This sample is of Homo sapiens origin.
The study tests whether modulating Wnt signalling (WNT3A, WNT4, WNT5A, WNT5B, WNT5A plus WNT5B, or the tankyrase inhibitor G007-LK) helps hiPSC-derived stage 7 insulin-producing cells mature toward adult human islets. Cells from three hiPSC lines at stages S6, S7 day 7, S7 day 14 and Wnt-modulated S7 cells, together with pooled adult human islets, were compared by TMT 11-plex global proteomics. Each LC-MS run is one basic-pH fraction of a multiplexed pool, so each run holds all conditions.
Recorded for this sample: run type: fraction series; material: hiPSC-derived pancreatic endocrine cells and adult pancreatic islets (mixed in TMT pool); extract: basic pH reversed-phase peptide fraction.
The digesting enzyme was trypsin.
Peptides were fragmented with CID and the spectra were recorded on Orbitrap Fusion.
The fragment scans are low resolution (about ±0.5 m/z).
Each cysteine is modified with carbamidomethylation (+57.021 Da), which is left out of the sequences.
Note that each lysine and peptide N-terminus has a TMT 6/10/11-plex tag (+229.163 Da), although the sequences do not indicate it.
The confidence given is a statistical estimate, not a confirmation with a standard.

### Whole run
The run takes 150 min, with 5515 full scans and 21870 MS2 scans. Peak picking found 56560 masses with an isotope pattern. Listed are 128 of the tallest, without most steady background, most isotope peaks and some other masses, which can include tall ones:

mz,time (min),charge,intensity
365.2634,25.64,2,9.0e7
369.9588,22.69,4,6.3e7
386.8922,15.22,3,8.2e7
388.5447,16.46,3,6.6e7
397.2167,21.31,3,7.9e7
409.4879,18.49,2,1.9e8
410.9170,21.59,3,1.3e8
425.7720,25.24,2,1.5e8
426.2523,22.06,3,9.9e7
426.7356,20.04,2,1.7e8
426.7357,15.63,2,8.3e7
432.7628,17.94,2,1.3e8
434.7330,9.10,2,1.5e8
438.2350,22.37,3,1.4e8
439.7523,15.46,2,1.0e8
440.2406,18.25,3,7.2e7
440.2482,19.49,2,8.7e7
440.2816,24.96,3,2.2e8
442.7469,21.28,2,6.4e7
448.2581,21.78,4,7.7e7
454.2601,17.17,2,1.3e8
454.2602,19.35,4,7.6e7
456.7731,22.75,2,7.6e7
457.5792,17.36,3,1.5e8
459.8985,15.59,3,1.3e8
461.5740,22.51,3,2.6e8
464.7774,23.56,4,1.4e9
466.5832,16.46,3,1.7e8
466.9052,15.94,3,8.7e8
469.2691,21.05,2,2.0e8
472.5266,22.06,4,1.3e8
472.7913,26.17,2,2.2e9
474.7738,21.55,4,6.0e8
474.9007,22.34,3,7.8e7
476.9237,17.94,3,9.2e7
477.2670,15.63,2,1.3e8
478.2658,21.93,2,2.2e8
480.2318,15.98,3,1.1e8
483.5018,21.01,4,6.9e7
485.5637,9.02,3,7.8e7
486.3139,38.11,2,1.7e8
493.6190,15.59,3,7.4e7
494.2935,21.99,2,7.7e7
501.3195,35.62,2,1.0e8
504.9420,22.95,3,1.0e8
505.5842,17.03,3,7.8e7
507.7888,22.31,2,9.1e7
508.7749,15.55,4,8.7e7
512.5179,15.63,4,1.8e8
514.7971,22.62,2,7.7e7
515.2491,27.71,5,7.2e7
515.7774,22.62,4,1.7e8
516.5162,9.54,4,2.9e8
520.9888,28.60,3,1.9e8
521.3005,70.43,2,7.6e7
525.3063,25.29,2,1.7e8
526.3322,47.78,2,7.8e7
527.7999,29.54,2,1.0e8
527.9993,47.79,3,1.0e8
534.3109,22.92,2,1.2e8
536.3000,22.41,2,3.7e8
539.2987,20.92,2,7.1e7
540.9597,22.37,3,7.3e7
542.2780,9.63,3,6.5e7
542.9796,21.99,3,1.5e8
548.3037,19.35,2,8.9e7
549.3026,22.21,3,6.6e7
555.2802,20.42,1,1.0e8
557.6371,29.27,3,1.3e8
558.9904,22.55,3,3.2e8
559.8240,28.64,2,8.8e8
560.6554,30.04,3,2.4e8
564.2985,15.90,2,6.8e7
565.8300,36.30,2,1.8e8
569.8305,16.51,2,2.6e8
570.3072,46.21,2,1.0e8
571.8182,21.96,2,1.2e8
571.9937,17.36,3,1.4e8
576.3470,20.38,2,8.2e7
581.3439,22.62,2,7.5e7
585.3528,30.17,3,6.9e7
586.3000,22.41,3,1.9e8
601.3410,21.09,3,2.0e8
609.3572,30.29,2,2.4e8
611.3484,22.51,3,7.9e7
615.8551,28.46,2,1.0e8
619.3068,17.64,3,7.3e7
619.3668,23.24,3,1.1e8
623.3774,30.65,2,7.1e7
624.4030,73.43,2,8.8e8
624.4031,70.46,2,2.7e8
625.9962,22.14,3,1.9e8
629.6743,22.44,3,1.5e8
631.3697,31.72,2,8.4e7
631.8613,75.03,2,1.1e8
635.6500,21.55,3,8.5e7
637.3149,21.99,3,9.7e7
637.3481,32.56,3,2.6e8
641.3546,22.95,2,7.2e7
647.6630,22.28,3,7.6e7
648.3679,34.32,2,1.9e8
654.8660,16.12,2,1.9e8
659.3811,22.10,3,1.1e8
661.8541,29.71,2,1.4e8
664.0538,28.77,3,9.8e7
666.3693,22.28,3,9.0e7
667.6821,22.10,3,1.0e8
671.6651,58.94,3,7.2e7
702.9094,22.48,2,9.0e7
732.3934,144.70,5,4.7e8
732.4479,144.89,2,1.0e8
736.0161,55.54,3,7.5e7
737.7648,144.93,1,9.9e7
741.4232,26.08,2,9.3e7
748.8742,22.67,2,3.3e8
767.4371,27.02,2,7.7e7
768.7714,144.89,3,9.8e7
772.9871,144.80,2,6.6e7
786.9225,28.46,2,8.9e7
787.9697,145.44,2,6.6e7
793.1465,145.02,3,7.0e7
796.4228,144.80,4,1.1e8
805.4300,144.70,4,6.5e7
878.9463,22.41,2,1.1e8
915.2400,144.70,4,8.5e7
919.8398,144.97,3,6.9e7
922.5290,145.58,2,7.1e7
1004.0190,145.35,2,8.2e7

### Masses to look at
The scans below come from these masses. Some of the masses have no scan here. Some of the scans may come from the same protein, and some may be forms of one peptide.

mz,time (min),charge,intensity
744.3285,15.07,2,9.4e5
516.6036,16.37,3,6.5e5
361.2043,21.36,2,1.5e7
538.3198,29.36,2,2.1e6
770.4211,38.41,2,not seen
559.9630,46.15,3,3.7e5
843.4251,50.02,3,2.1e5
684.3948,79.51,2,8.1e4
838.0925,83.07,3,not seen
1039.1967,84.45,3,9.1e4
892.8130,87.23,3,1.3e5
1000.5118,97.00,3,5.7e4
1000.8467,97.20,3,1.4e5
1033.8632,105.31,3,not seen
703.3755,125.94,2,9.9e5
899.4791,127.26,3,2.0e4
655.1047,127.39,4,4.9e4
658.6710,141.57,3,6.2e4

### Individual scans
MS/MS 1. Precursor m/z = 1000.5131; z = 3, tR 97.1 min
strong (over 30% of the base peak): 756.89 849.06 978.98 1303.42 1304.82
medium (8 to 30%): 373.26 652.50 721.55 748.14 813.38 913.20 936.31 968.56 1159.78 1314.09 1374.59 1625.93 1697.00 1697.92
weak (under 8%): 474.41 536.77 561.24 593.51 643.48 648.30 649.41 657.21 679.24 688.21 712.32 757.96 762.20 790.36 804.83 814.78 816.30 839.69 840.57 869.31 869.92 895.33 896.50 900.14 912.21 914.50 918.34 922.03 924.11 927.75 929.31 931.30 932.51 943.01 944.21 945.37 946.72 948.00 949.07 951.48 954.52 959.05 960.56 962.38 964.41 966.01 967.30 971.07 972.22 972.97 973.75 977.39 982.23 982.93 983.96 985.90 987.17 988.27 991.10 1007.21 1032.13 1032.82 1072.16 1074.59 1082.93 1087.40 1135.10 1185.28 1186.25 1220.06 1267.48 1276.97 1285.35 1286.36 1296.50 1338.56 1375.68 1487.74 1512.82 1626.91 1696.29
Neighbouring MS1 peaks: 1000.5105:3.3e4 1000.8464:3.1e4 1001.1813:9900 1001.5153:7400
Fragment matches:
| m/z | ion |
|---|---|
| 373.26 | y3 |
| 561.24 | y5 |
| 648.30 | y6 |
| 762.20 | y7 |
| 936.31 | y9 |
| 1303.42 | y13 |
| 652.50 | y13^2+ |
| 1374.59 | y14 |
| 1487.74 | y15 |
| 964.41 | y19^2+ |
| 688.21 | b4 |
| 816.30 | b5 |
| 721.55 | b10^2+ |
| 1512.82 | b11 |
| 756.89 | b11^2+ |
| 1625.93 | b12 |
| 813.38 | b12^2+ |
| 1697.00 | b13 |
| 849.06 | b13^2+ |
| 1220.06 | b21^2+ |
| 1314.09 | b23^2+ |
| 1304.82 | b23-18^2+ |
| 1375.68 | y14 isotope |
| 1626.91 | b12 isotope |
| 1697.92 | b13 isotope |
Proposed peptides:
1. ISEEQQQLQQALAPAQASSNSSTPTR	99%
Protein: Golgin subfamily A member 4 (GOLGA4, Q13439)

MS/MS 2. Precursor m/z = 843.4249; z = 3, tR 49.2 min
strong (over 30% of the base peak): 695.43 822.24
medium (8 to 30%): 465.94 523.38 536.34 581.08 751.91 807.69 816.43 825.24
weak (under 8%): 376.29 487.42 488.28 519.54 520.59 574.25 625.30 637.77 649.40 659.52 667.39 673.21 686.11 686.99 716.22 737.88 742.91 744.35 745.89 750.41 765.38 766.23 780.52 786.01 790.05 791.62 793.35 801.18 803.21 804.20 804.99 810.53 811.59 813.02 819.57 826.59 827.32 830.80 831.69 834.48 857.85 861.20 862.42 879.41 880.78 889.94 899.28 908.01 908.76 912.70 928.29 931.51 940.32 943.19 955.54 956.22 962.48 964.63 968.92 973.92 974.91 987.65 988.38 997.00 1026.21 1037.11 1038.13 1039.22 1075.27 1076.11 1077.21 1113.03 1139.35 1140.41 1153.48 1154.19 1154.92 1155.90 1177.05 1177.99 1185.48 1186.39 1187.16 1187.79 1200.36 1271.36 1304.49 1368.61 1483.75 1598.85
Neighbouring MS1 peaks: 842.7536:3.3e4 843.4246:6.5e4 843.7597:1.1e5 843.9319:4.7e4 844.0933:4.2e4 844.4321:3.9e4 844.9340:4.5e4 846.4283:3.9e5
Fragment matches:
| m/z | ion |
|---|---|
| 376.29 | y1 |
| 536.34 | y2 |
| 649.40 | y3 |
| 750.41 | y4 |
| 879.41 | y5 |
| 1368.61 | y9 |
| 465.94 | b4^2+ |
| 523.38 | b5^2+ |
| 581.08 | b6^2+ |
| 637.77 | b7^2+ |
| 695.43 | b8^2+ |
| 751.91 | b9^2+ |
| 825.24 | b10^2+ |
| 889.94 | b11^2+ |
| 940.32 | b12^2+ |
| 997.00 | b13^2+ |
| 1077.21 | b14^2+ |
| 816.43 | b10-18^2+ |
| 931.51 | b12-18^2+ |
Proposed peptides:
1. NKNDDDNDIM(+15.99)ETLCK	99%
Protein: Secreted frizzled-related protein 2 (SFRP2, Q96HF1)

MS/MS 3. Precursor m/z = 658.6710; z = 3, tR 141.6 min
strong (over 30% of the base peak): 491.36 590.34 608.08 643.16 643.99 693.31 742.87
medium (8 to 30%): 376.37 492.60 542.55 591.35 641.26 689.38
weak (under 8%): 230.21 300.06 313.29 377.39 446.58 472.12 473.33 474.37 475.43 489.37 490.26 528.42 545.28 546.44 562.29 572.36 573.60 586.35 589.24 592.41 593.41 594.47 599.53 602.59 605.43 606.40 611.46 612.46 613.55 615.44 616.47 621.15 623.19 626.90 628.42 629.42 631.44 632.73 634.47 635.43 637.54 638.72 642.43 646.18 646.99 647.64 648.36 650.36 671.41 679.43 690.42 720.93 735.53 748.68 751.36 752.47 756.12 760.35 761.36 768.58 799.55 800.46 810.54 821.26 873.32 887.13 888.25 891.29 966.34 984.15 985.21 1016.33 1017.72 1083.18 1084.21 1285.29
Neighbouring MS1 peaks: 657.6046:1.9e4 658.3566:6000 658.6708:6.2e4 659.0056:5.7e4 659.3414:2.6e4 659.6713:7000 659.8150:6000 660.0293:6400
Fragment matches:
| m/z | ion |
|---|---|
| 376.37 | y1 |
| 491.36 | y2 |
| 590.34 | y3 |
| 689.38 | y4 |
| 760.35 | y5 |
| 542.55 | b7^2+ |
| 608.08 | b8^2+ |
| 643.16 | b9^2+ |
| 693.31 | b10^2+ |
| 473.33 | y2-18 |
| 572.36 | y3-18 |
| 377.39 | y1 isotope |
| 474.37 | y2-18 isotope |
| 591.35 | y3 isotope |
| 690.42 | y4 isotope |
| 761.36 | y5 isotope |
Proposed peptides:
1. M(+15.99)EAEDYVMAVVDK	99%
Protein: Microtubule-associated protein 1B (MAP1B, P46821)

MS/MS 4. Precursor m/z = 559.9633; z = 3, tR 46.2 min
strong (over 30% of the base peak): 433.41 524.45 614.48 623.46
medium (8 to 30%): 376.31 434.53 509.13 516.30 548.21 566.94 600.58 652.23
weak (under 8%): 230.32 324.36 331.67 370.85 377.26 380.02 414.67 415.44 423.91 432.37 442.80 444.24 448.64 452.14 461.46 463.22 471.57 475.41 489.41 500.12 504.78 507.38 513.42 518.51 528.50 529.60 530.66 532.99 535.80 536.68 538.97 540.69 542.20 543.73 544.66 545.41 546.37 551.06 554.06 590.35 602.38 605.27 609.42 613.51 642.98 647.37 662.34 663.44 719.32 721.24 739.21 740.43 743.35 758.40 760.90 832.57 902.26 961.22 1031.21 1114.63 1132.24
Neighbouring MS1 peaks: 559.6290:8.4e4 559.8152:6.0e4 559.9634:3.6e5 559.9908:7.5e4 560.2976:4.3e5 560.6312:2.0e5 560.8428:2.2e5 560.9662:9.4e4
Fragment matches:
| m/z | ion |
|---|---|
| 376.31 | y1 |
| 433.41 | y2 |
| 546.37 | y3 |
| 647.37 | y4 |
| 432.37 | b2 |
| 652.23 | b4 |
| 739.21 | b5 |
| 902.26 | b6 |
| 516.30 | b7^2+ |
| 566.94 | b8^2+ |
| 623.46 | b9^2+ |
| 442.80 | b6-18^2+ |
| 614.48 | b9-18^2+ |
| 554.06 | p-18^3+ |
| 377.26 | y1 isotope |
| 434.53 | y2 isotope |
Proposed peptides:
1. DSGYSYETIGK	99%
Protein: Microtubule-associated protein 1B (MAP1B, P46821)

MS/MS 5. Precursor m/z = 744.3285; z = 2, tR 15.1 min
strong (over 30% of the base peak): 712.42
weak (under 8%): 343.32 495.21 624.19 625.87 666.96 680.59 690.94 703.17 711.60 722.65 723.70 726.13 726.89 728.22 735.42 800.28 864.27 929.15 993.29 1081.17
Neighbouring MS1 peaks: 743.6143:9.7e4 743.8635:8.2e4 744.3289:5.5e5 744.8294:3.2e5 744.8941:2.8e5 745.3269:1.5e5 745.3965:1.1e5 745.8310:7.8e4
Fragment matches:
| m/z | ion |
|---|---|
| 495.21 | y3 |
| 624.19 | y4 |
| 735.42 | b5 |
| 993.29 | b7 |
Proposed peptides:
1. LM(+15.99)SSAEECCR	90%
Protein: Integrator complex subunit 1 (INTS1, Q8N201)

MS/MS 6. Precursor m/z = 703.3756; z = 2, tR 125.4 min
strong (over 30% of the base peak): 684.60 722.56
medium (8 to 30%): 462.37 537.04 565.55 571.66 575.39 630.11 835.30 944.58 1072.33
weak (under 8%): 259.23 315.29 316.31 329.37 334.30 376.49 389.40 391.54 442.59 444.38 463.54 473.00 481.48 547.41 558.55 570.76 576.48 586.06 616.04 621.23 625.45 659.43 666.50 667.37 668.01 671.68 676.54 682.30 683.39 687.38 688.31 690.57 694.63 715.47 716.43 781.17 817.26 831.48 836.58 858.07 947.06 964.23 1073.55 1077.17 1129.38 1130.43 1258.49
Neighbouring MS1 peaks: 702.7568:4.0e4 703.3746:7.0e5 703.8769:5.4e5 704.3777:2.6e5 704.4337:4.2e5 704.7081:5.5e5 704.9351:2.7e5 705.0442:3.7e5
Fragment matches:
| m/z | ion |
|---|---|
| 334.30 | y3 |
| 462.37 | y4 |
| 722.56 | y6 |
| 835.30 | y7 |
| 442.59 | b2 |
| 571.66 | b3 |
| 684.60 | b4 |
| 944.58 | b6 |
| 444.38 | y4-18 |
| 694.63 | p-18^2+ |
| 463.54 | y4 isotope |
Proposed peptides:
1. VLELPYQGEE	99%
Protein: Leukocyte elastase inhibitor (SERPINB1, P30740)

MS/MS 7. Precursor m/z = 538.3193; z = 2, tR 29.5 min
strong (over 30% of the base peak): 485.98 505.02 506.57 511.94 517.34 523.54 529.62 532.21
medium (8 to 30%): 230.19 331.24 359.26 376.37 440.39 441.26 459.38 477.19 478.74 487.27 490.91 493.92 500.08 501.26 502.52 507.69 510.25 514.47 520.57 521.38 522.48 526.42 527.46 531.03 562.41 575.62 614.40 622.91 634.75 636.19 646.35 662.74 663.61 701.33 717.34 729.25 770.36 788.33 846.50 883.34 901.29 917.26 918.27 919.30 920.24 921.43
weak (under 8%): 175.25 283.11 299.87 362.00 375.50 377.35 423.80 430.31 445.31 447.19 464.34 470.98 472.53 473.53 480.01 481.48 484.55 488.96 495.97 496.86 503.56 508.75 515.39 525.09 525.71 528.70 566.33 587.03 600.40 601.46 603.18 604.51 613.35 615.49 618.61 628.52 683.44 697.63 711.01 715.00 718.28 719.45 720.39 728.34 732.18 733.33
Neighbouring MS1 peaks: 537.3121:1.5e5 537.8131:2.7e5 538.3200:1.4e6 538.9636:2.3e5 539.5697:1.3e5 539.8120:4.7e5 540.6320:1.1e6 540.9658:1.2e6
Fragment matches:
| m/z | ion |
|---|---|
| 175.25 | y1 |
| 646.35 | y6 |
| 717.34 | y7 |
| 359.26 | b1 |
| 430.31 | b2 |
| 501.26 | b3 |
| 614.40 | b4 |
| 701.33 | b5 |
| 788.33 | b6 |
| 901.29 | b7 |
| 683.44 | b5-18 |
| 770.36 | b6-18 |
| 331.24 | a1 |
| 529.62 | p-18^2+ |
| 615.49 | b4 isotope |
| 718.28 | y7 isotope |
Proposed peptides:
1. EAAISSLR	98%
Protein: Golgin subfamily A member 4 (GOLGA4, Q13439)

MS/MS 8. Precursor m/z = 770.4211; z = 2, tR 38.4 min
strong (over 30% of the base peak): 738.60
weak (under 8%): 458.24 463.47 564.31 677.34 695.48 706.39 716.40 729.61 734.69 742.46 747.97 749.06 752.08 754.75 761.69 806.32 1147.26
Fragment matches:
| m/z | ion |
|---|---|
| 564.31 | y3 |
Proposed peptides:
1. VEM(+15.99)EELTSK	90%
Protein: Golgin subfamily A member 4 (GOLGA4, Q13439)

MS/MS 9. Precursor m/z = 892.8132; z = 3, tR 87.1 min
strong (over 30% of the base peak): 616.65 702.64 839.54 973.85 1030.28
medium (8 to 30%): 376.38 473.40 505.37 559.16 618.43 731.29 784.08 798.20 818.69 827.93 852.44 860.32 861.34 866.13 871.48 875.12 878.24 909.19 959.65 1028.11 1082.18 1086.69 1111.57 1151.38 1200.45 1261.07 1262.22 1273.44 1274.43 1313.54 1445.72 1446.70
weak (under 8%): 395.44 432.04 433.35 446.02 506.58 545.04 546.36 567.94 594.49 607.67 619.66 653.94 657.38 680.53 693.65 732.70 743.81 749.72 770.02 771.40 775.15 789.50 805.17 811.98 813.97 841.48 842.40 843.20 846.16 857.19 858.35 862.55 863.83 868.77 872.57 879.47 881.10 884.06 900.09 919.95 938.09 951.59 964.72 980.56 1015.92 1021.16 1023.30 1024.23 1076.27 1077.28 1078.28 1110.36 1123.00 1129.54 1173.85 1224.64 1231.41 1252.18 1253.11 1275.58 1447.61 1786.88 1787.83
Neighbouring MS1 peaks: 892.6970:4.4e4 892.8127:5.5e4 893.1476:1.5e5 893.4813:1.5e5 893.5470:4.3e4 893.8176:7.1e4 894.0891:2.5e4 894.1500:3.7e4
Fragment matches:
| m/z | ion |
|---|---|
| 376.38 | y1 |
| 505.37 | y2 |
| 618.43 | y3 |
| 731.29 | y4 |
| 860.32 | y5 |
| 1273.44 | y8 |
| 1445.72 | y10 |
| 1786.88 | y13 |
| 1123.00 | y15^2+ |
| 1173.85 | y16^2+ |
| 789.50 | b3 |
| 559.16 | b6^2+ |
| 616.65 | b7^2+ |
| 702.64 | b9^2+ |
| 784.08 | b10^2+ |
| 909.19 | b12^2+ |
| 973.85 | b13^2+ |
| 1030.28 | b14^2+ |
| 1086.69 | b15^2+ |
| 1151.38 | b16^2+ |
| 818.69 | b11-18^2+ |
| 959.65 | a5 |
| 861.34 | y5 isotope |
| 1274.43 | y8 isotope |
| 1787.83 | y13 isotope |
Proposed peptides:
1. TTKTPEDGDYSYEIIEK	99%
Protein: Microtubule-associated protein 1B (MAP1B, P46821)

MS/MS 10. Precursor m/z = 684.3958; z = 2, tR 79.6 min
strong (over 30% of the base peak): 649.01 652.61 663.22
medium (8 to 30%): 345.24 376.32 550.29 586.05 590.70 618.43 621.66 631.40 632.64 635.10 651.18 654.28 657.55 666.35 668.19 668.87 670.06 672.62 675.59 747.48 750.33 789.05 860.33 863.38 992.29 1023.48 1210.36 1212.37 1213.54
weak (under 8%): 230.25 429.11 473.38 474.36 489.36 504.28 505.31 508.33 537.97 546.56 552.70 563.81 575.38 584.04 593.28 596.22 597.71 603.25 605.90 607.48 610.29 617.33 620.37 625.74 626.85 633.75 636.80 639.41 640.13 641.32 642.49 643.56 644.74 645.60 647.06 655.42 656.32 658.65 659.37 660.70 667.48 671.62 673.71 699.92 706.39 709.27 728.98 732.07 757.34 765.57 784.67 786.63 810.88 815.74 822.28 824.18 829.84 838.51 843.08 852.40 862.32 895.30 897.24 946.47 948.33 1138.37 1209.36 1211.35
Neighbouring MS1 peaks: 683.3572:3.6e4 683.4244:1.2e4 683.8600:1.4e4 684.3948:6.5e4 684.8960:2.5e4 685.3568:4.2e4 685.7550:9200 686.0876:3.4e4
Fragment matches:
| m/z | ion |
|---|---|
| 376.32 | y1 |
| 505.31 | y2 |
| 618.43 | y3 |
| 747.48 | y4 |
| 860.33 | y5 |
| 1023.48 | y6 |
| 345.24 | b1 |
| 508.33 | b2 |
| 750.33 | b4 |
| 863.38 | b5 |
| 593.28 | a3 |
| 675.59 | p-18^2+ |
Proposed peptides:
1. DYLELEK	99%
Protein: Protein HEXIM2 (HEXIM2, Q96MH2)

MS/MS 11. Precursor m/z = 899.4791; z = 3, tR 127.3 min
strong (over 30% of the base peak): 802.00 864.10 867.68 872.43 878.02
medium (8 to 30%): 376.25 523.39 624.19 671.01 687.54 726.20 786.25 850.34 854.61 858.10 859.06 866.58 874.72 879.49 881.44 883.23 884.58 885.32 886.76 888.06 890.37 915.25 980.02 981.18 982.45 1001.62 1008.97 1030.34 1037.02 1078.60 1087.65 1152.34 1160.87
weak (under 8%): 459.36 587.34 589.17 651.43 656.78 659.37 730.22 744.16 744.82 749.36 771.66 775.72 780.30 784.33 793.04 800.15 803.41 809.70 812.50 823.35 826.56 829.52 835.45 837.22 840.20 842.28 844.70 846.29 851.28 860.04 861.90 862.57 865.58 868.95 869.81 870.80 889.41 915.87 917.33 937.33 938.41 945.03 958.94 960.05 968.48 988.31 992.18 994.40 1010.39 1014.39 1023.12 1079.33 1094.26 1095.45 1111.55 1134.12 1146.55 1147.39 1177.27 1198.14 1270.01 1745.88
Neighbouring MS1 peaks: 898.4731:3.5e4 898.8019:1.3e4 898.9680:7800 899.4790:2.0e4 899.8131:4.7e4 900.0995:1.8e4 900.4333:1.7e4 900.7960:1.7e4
Fragment matches:
| m/z | ion |
|---|---|
| 376.25 | y1 |
| 523.39 | y2 |
| 651.43 | y3 |
| 780.30 | y4 |
| 867.68 | y5 |
| 587.34 | b1 |
| 671.01 | b7^2+ |
| 802.00 | b9^2+ |
| 1087.65 | b14^2+ |
| 1078.60 | b14-18^2+ |
| 1152.34 | b15-18^2+ |
| 850.34 | y5-17 or b10-17^2+ |
| 1160.87 | b15^2+ or b6-17 |
Proposed peptides:
1. KISENFYFDLNSEQM(+15.99)K	99%
Protein: Dedicator of cytokinesis protein 7 (DOCK7, Q96N67)

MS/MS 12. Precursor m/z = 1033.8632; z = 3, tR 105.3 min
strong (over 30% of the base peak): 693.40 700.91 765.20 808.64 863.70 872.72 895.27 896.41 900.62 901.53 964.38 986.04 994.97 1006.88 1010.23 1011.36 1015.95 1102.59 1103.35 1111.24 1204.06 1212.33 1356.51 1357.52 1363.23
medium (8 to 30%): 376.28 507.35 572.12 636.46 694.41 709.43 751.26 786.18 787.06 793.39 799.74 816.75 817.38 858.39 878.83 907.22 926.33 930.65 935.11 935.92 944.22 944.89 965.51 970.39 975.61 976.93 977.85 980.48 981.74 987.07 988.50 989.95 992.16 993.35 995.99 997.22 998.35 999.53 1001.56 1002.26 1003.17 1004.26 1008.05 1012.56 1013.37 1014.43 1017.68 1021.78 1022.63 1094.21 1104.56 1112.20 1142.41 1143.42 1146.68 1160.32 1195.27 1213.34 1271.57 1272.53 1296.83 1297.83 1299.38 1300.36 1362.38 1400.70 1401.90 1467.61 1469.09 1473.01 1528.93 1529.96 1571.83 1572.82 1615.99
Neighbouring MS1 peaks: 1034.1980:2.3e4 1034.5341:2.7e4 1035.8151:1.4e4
Fragment matches:
| m/z | ion |
|---|---|
| 376.28 | y1 |
| 693.40 | y3 |
| 895.27 | y5 |
| 1010.23 | y6 |
| 1111.24 | y7 |
| 1212.33 | y8 |
| 1299.38 | y9 |
| 1356.51 | y10 |
| 786.18 | y12^2+ |
| 900.62 | b4 |
| 1142.41 | b6 |
| 1271.57 | b7 |
| 636.46 | b7^2+ |
| 1400.70 | b8 |
| 700.91 | b8^2+ |
| 1528.93 | b9 |
| 765.20 | b9^2+ |
| 808.64 | b10^2+ |
| 872.72 | b11^2+ |
| 994.97 | b14^2+ |
| 1103.35 | b16^2+ |
| 1146.68 | b17^2+ |
| 1204.06 | b18^2+ |
| 986.04 | b14-18^2+ |
| 507.35 | y2 or b5^2+ |
| 694.41 | y3 isotope |
| 896.41 | y5 isotope |
| 1011.36 | y6 isotope |
| 1112.20 | y7 isotope |
| 1143.42 | b6 isotope |
| 1213.34 | y8 isotope |
| 1272.53 | b7 isotope |
| 1300.36 | y9 isotope |
| 1357.52 | y10 isotope |
| 1529.96 | b9 isotope |
Proposed peptides:
1. KIAELEEEQSQGSTTN(+0.98)SDWMK	80%
Protein: Microtubule-associated protein 1B (MAP1B, P46821), if the peptide is right

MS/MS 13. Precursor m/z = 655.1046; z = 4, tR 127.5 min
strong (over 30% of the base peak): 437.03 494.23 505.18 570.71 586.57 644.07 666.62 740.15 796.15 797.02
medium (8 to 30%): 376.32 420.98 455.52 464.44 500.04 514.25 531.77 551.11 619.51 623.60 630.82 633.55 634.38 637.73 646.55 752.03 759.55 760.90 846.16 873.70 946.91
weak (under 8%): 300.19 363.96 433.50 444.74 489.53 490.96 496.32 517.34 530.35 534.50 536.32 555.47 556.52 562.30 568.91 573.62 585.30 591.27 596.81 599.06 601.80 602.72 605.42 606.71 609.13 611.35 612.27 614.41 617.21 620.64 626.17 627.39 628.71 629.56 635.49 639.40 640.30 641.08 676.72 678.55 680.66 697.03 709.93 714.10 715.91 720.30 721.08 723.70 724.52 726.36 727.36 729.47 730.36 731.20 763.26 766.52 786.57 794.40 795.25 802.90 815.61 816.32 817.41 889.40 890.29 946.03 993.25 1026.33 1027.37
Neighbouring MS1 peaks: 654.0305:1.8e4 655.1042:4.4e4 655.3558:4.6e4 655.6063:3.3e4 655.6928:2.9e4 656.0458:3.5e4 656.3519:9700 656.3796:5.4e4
Fragment matches:
| m/z | ion |
|---|---|
| 376.32 | y1 |
| 437.03 | y5^2+ |
| 551.11 | y7^2+ |
| 586.57 | y8^2+ |
| 666.62 | y9^2+ |
| 740.15 | y10^2+ |
| 796.15 | y11^2+ |
| 846.16 | y12^2+ |
| 946.91 | y14^2+ |
| 530.35 | b2 |
| 627.39 | b3 |
| 726.36 | b4 |
| 420.98 | b5^2+ |
| 464.44 | b6^2+ |
| 570.71 | b8^2+ |
| 644.07 | b9^2+ |
| 759.55 | b11^2+ |
| 873.70 | b13^2+ |
| 514.25 | b7^2+ or y2-18 |
Proposed peptides:
1. HYPVNSVIFCALDPQDRK	99%
Protein: Tensin-3 (TNS3, Q68CZ2)

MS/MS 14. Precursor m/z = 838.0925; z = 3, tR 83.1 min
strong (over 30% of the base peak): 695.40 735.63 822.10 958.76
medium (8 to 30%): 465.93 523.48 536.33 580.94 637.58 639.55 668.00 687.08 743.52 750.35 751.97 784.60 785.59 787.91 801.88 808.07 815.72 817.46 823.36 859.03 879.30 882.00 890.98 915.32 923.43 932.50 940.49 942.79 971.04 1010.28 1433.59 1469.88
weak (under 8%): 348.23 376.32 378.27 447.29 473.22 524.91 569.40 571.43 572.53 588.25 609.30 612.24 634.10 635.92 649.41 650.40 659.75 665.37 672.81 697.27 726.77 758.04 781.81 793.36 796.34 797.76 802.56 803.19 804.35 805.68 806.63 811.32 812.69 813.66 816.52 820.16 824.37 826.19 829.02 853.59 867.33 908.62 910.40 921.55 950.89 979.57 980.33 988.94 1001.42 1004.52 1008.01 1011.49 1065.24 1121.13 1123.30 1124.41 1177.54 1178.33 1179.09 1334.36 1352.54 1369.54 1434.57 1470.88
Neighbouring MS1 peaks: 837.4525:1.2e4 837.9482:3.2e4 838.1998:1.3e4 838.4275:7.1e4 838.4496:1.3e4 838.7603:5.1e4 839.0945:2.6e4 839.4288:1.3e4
Against scan 2, this peptide measures about 16.00 Da lighter. Recurring here: scan 2's b6^2+, b8^2+, b9^2+, y1, y2, y3, y4 and y5. Moved by the same mass, divided by the ion's charge: scan 2's b10^2+ to 817.46, b11^2+ to 882.00, b12^2+ to 932.50, b13^2+ to 988.94, y9 to 1352.54.
Fragment matches:
| m/z | ion |
|---|---|
| 376.32 | y1 |
| 536.33 | y2 |
| 649.41 | y3 |
| 750.35 | y4 |
| 879.30 | y5 |
| 1010.28 | y6 |
| 1352.54 | y9 |
| 815.72 | b3 |
| 465.93 | b4^2+ |
| 523.48 | b5^2+ |
| 580.94 | b6^2+ |
| 695.40 | b8^2+ |
| 751.97 | b9^2+ |
| 817.46 | b10^2+ |
| 882.00 | b11^2+ |
| 932.50 | b12^2+ |
| 988.94 | b13^2+ |
| 668.00 | y9-18^2+ |
| 923.43 | b12-18^2+ |
| 650.40 | y3 isotope |
| 816.52 | b3 isotope |
Proposed peptides:
1. NKNDDDNDIMETLCK	99%
Protein: Secreted frizzled-related protein 2 (SFRP2, Q96HF1)

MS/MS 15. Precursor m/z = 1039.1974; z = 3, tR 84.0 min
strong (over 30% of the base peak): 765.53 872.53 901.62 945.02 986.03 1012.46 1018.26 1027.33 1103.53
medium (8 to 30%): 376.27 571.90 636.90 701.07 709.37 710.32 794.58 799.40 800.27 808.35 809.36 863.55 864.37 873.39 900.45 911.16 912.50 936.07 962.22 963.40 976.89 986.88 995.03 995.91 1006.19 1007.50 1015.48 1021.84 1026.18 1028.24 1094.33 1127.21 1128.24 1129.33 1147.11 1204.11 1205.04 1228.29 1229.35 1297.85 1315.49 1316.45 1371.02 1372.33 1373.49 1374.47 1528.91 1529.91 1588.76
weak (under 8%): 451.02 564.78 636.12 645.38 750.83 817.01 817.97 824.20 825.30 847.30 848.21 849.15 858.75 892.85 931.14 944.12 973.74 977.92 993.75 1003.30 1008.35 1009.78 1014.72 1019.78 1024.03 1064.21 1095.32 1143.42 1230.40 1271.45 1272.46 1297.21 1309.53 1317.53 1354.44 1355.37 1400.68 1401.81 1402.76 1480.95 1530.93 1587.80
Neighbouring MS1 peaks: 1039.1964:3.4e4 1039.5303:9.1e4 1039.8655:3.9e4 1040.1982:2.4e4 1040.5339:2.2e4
Fragment matches:
| m/z | ion |
|---|---|
| 376.27 | y1 |
| 709.37 | y3 |
| 824.20 | y4 |
| 911.16 | y5 |
| 1026.18 | y6 |
| 1127.21 | y7 |
| 1228.29 | y8 |
| 1315.49 | y9 |
| 1372.33 | y10 |
| 750.83 | y11^2+ |
| 794.58 | y12^2+ |
| 900.45 | b4 |
| 571.90 | b6^2+ |
| 1271.45 | b7 |
| 636.12 | b7^2+ |
| 1400.68 | b8 |
| 808.35 | b10^2+ |
| 872.53 | b11^2+ |
| 995.03 | b14^2+ |
| 1103.53 | b16^2+ |
| 1204.11 | b18^2+ |
| 1371.02 | b20^2+ |
| 1354.44 | y10-18 |
| 1355.37 | y10-17 |
| 799.40 | b10-18^2+ |
| 986.03 | b14-18^2+ |
| 1272.46 | b7 isotope |
| 1316.45 | y9 isotope |
| 1373.49 | y10 isotope |
| 1401.81 | b8 isotope |
Proposed peptides:
1. KIAELEEEQSQGSTTN(+0.98)SDWM(+15.99)K	85%
2. KIAELEEEQSQGSTTN(+0.98)SDW(+15.99)MK	10%
Protein: Microtubule-associated protein 1B (MAP1B, P46821)

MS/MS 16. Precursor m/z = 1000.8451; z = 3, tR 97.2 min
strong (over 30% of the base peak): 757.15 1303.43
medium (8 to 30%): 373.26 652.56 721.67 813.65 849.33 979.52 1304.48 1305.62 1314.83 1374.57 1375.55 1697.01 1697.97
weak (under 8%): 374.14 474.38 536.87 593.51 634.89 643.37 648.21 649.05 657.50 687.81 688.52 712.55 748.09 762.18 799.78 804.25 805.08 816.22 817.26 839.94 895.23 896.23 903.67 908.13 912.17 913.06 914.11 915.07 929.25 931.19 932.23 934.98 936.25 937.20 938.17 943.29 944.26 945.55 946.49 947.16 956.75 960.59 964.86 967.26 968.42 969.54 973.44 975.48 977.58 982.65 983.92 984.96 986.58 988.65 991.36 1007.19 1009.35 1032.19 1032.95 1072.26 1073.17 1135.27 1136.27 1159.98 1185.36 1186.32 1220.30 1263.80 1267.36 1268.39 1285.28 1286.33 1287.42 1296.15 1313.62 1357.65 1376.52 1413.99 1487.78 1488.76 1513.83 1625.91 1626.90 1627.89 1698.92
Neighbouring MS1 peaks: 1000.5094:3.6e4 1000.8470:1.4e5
Fragment matches:
| m/z | ion |
|---|---|
| 373.26 | y3 |
| 474.38 | y4 |
| 648.21 | y6 |
| 849.33 | y8 |
| 936.25 | y9 |
| 1303.43 | y13 |
| 652.56 | y13^2+ |
| 1374.57 | y14 |
| 687.81 | y14^2+ |
| 908.13 | y18^2+ |
| 944.26 | b6 |
| 1313.62 | b9 |
| 721.67 | b10^2+ |
| 757.15 | b11^2+ |
| 1625.91 | b12 |
| 813.65 | b12^2+ |
| 1697.01 | b13 |
| 1220.30 | b21^2+ |
| 374.14 | y3 isotope |
| 937.20 | y9 isotope |
| 1304.48 | y13 isotope |
| 1375.55 | y14 isotope |
| 1626.90 | b12 isotope |
| 1697.97 | b13 isotope |
Proposed peptides:
1. ISEEQQQLQQALAPAQASSNSSTPTR isolated at M+1	55%
2. ISEEQQQLQQ(+0.98)ALAPAQASSNSSTPTR	20%
Protein: Golgin subfamily A member 4 (GOLGA4, Q13439), if the peptide is right

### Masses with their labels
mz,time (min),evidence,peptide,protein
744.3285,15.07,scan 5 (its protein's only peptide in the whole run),LM(+15.99)SSAEECCR,INTS1 (rests on one peptide)
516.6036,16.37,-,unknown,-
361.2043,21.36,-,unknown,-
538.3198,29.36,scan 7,EAAISSLR,GOLGA4
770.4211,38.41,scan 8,VEM(+15.99)EELTSK,GOLGA4
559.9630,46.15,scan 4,DSGYSYETIGK,MAP1B
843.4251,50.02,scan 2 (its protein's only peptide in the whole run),NKNDDDNDIM(+15.99)ETLCK,SFRP2 (rests on one peptide)
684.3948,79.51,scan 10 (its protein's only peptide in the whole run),DYLELEK,HEXIM2 (rests on one peptide)
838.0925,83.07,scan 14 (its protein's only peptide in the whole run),NKNDDDNDIMETLCK,SFRP2 (rests on one peptide)
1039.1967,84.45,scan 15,KIAELEEEQSQGSTTN(+0.98)SDWM(+15.99)K (site uncertain),MAP1B
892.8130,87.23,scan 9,TTKTPEDGDYSYEIIEK,MAP1B
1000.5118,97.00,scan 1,ISEEQQQLQQALAPAQASSNSSTPTR,GOLGA4
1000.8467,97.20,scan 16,ISEEQQQLQQALAPAQASSNSSTPTR isolated at M+1 (uncertain),"GOLGA4, if the peptide is right"
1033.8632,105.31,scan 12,KIAELEEEQSQGSTTN(+0.98)SDWMK (uncertain),"MAP1B, if the peptide is right"
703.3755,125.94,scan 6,VLELPYQGEE,SERPINB1
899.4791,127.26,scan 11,KISENFYFDLNSEQM(+15.99)K,DOCK7
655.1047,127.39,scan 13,HYPVNSVIFCALDPQDRK,TNS3
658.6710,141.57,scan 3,M(+15.99)EAEDYVMAVVDK,MAP1B

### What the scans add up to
- Scans 1, 7 and 8: 3 peptides of Golgin subfamily A member 4 (GOLGA4, Q13439). These scans cover residues 9-34, 1393-1400 and 1872-1880 of its 2230 residues. Scan 16 may belong here too.
- Scans 3, 4, 9 and 15: 4 peptides of Microtubule-associated protein 1B (MAP1B, P46821). These scans cover residues 327-347, 1039-1051 and 1918-1945 of its 2468 residues. Scan 12 may belong here too.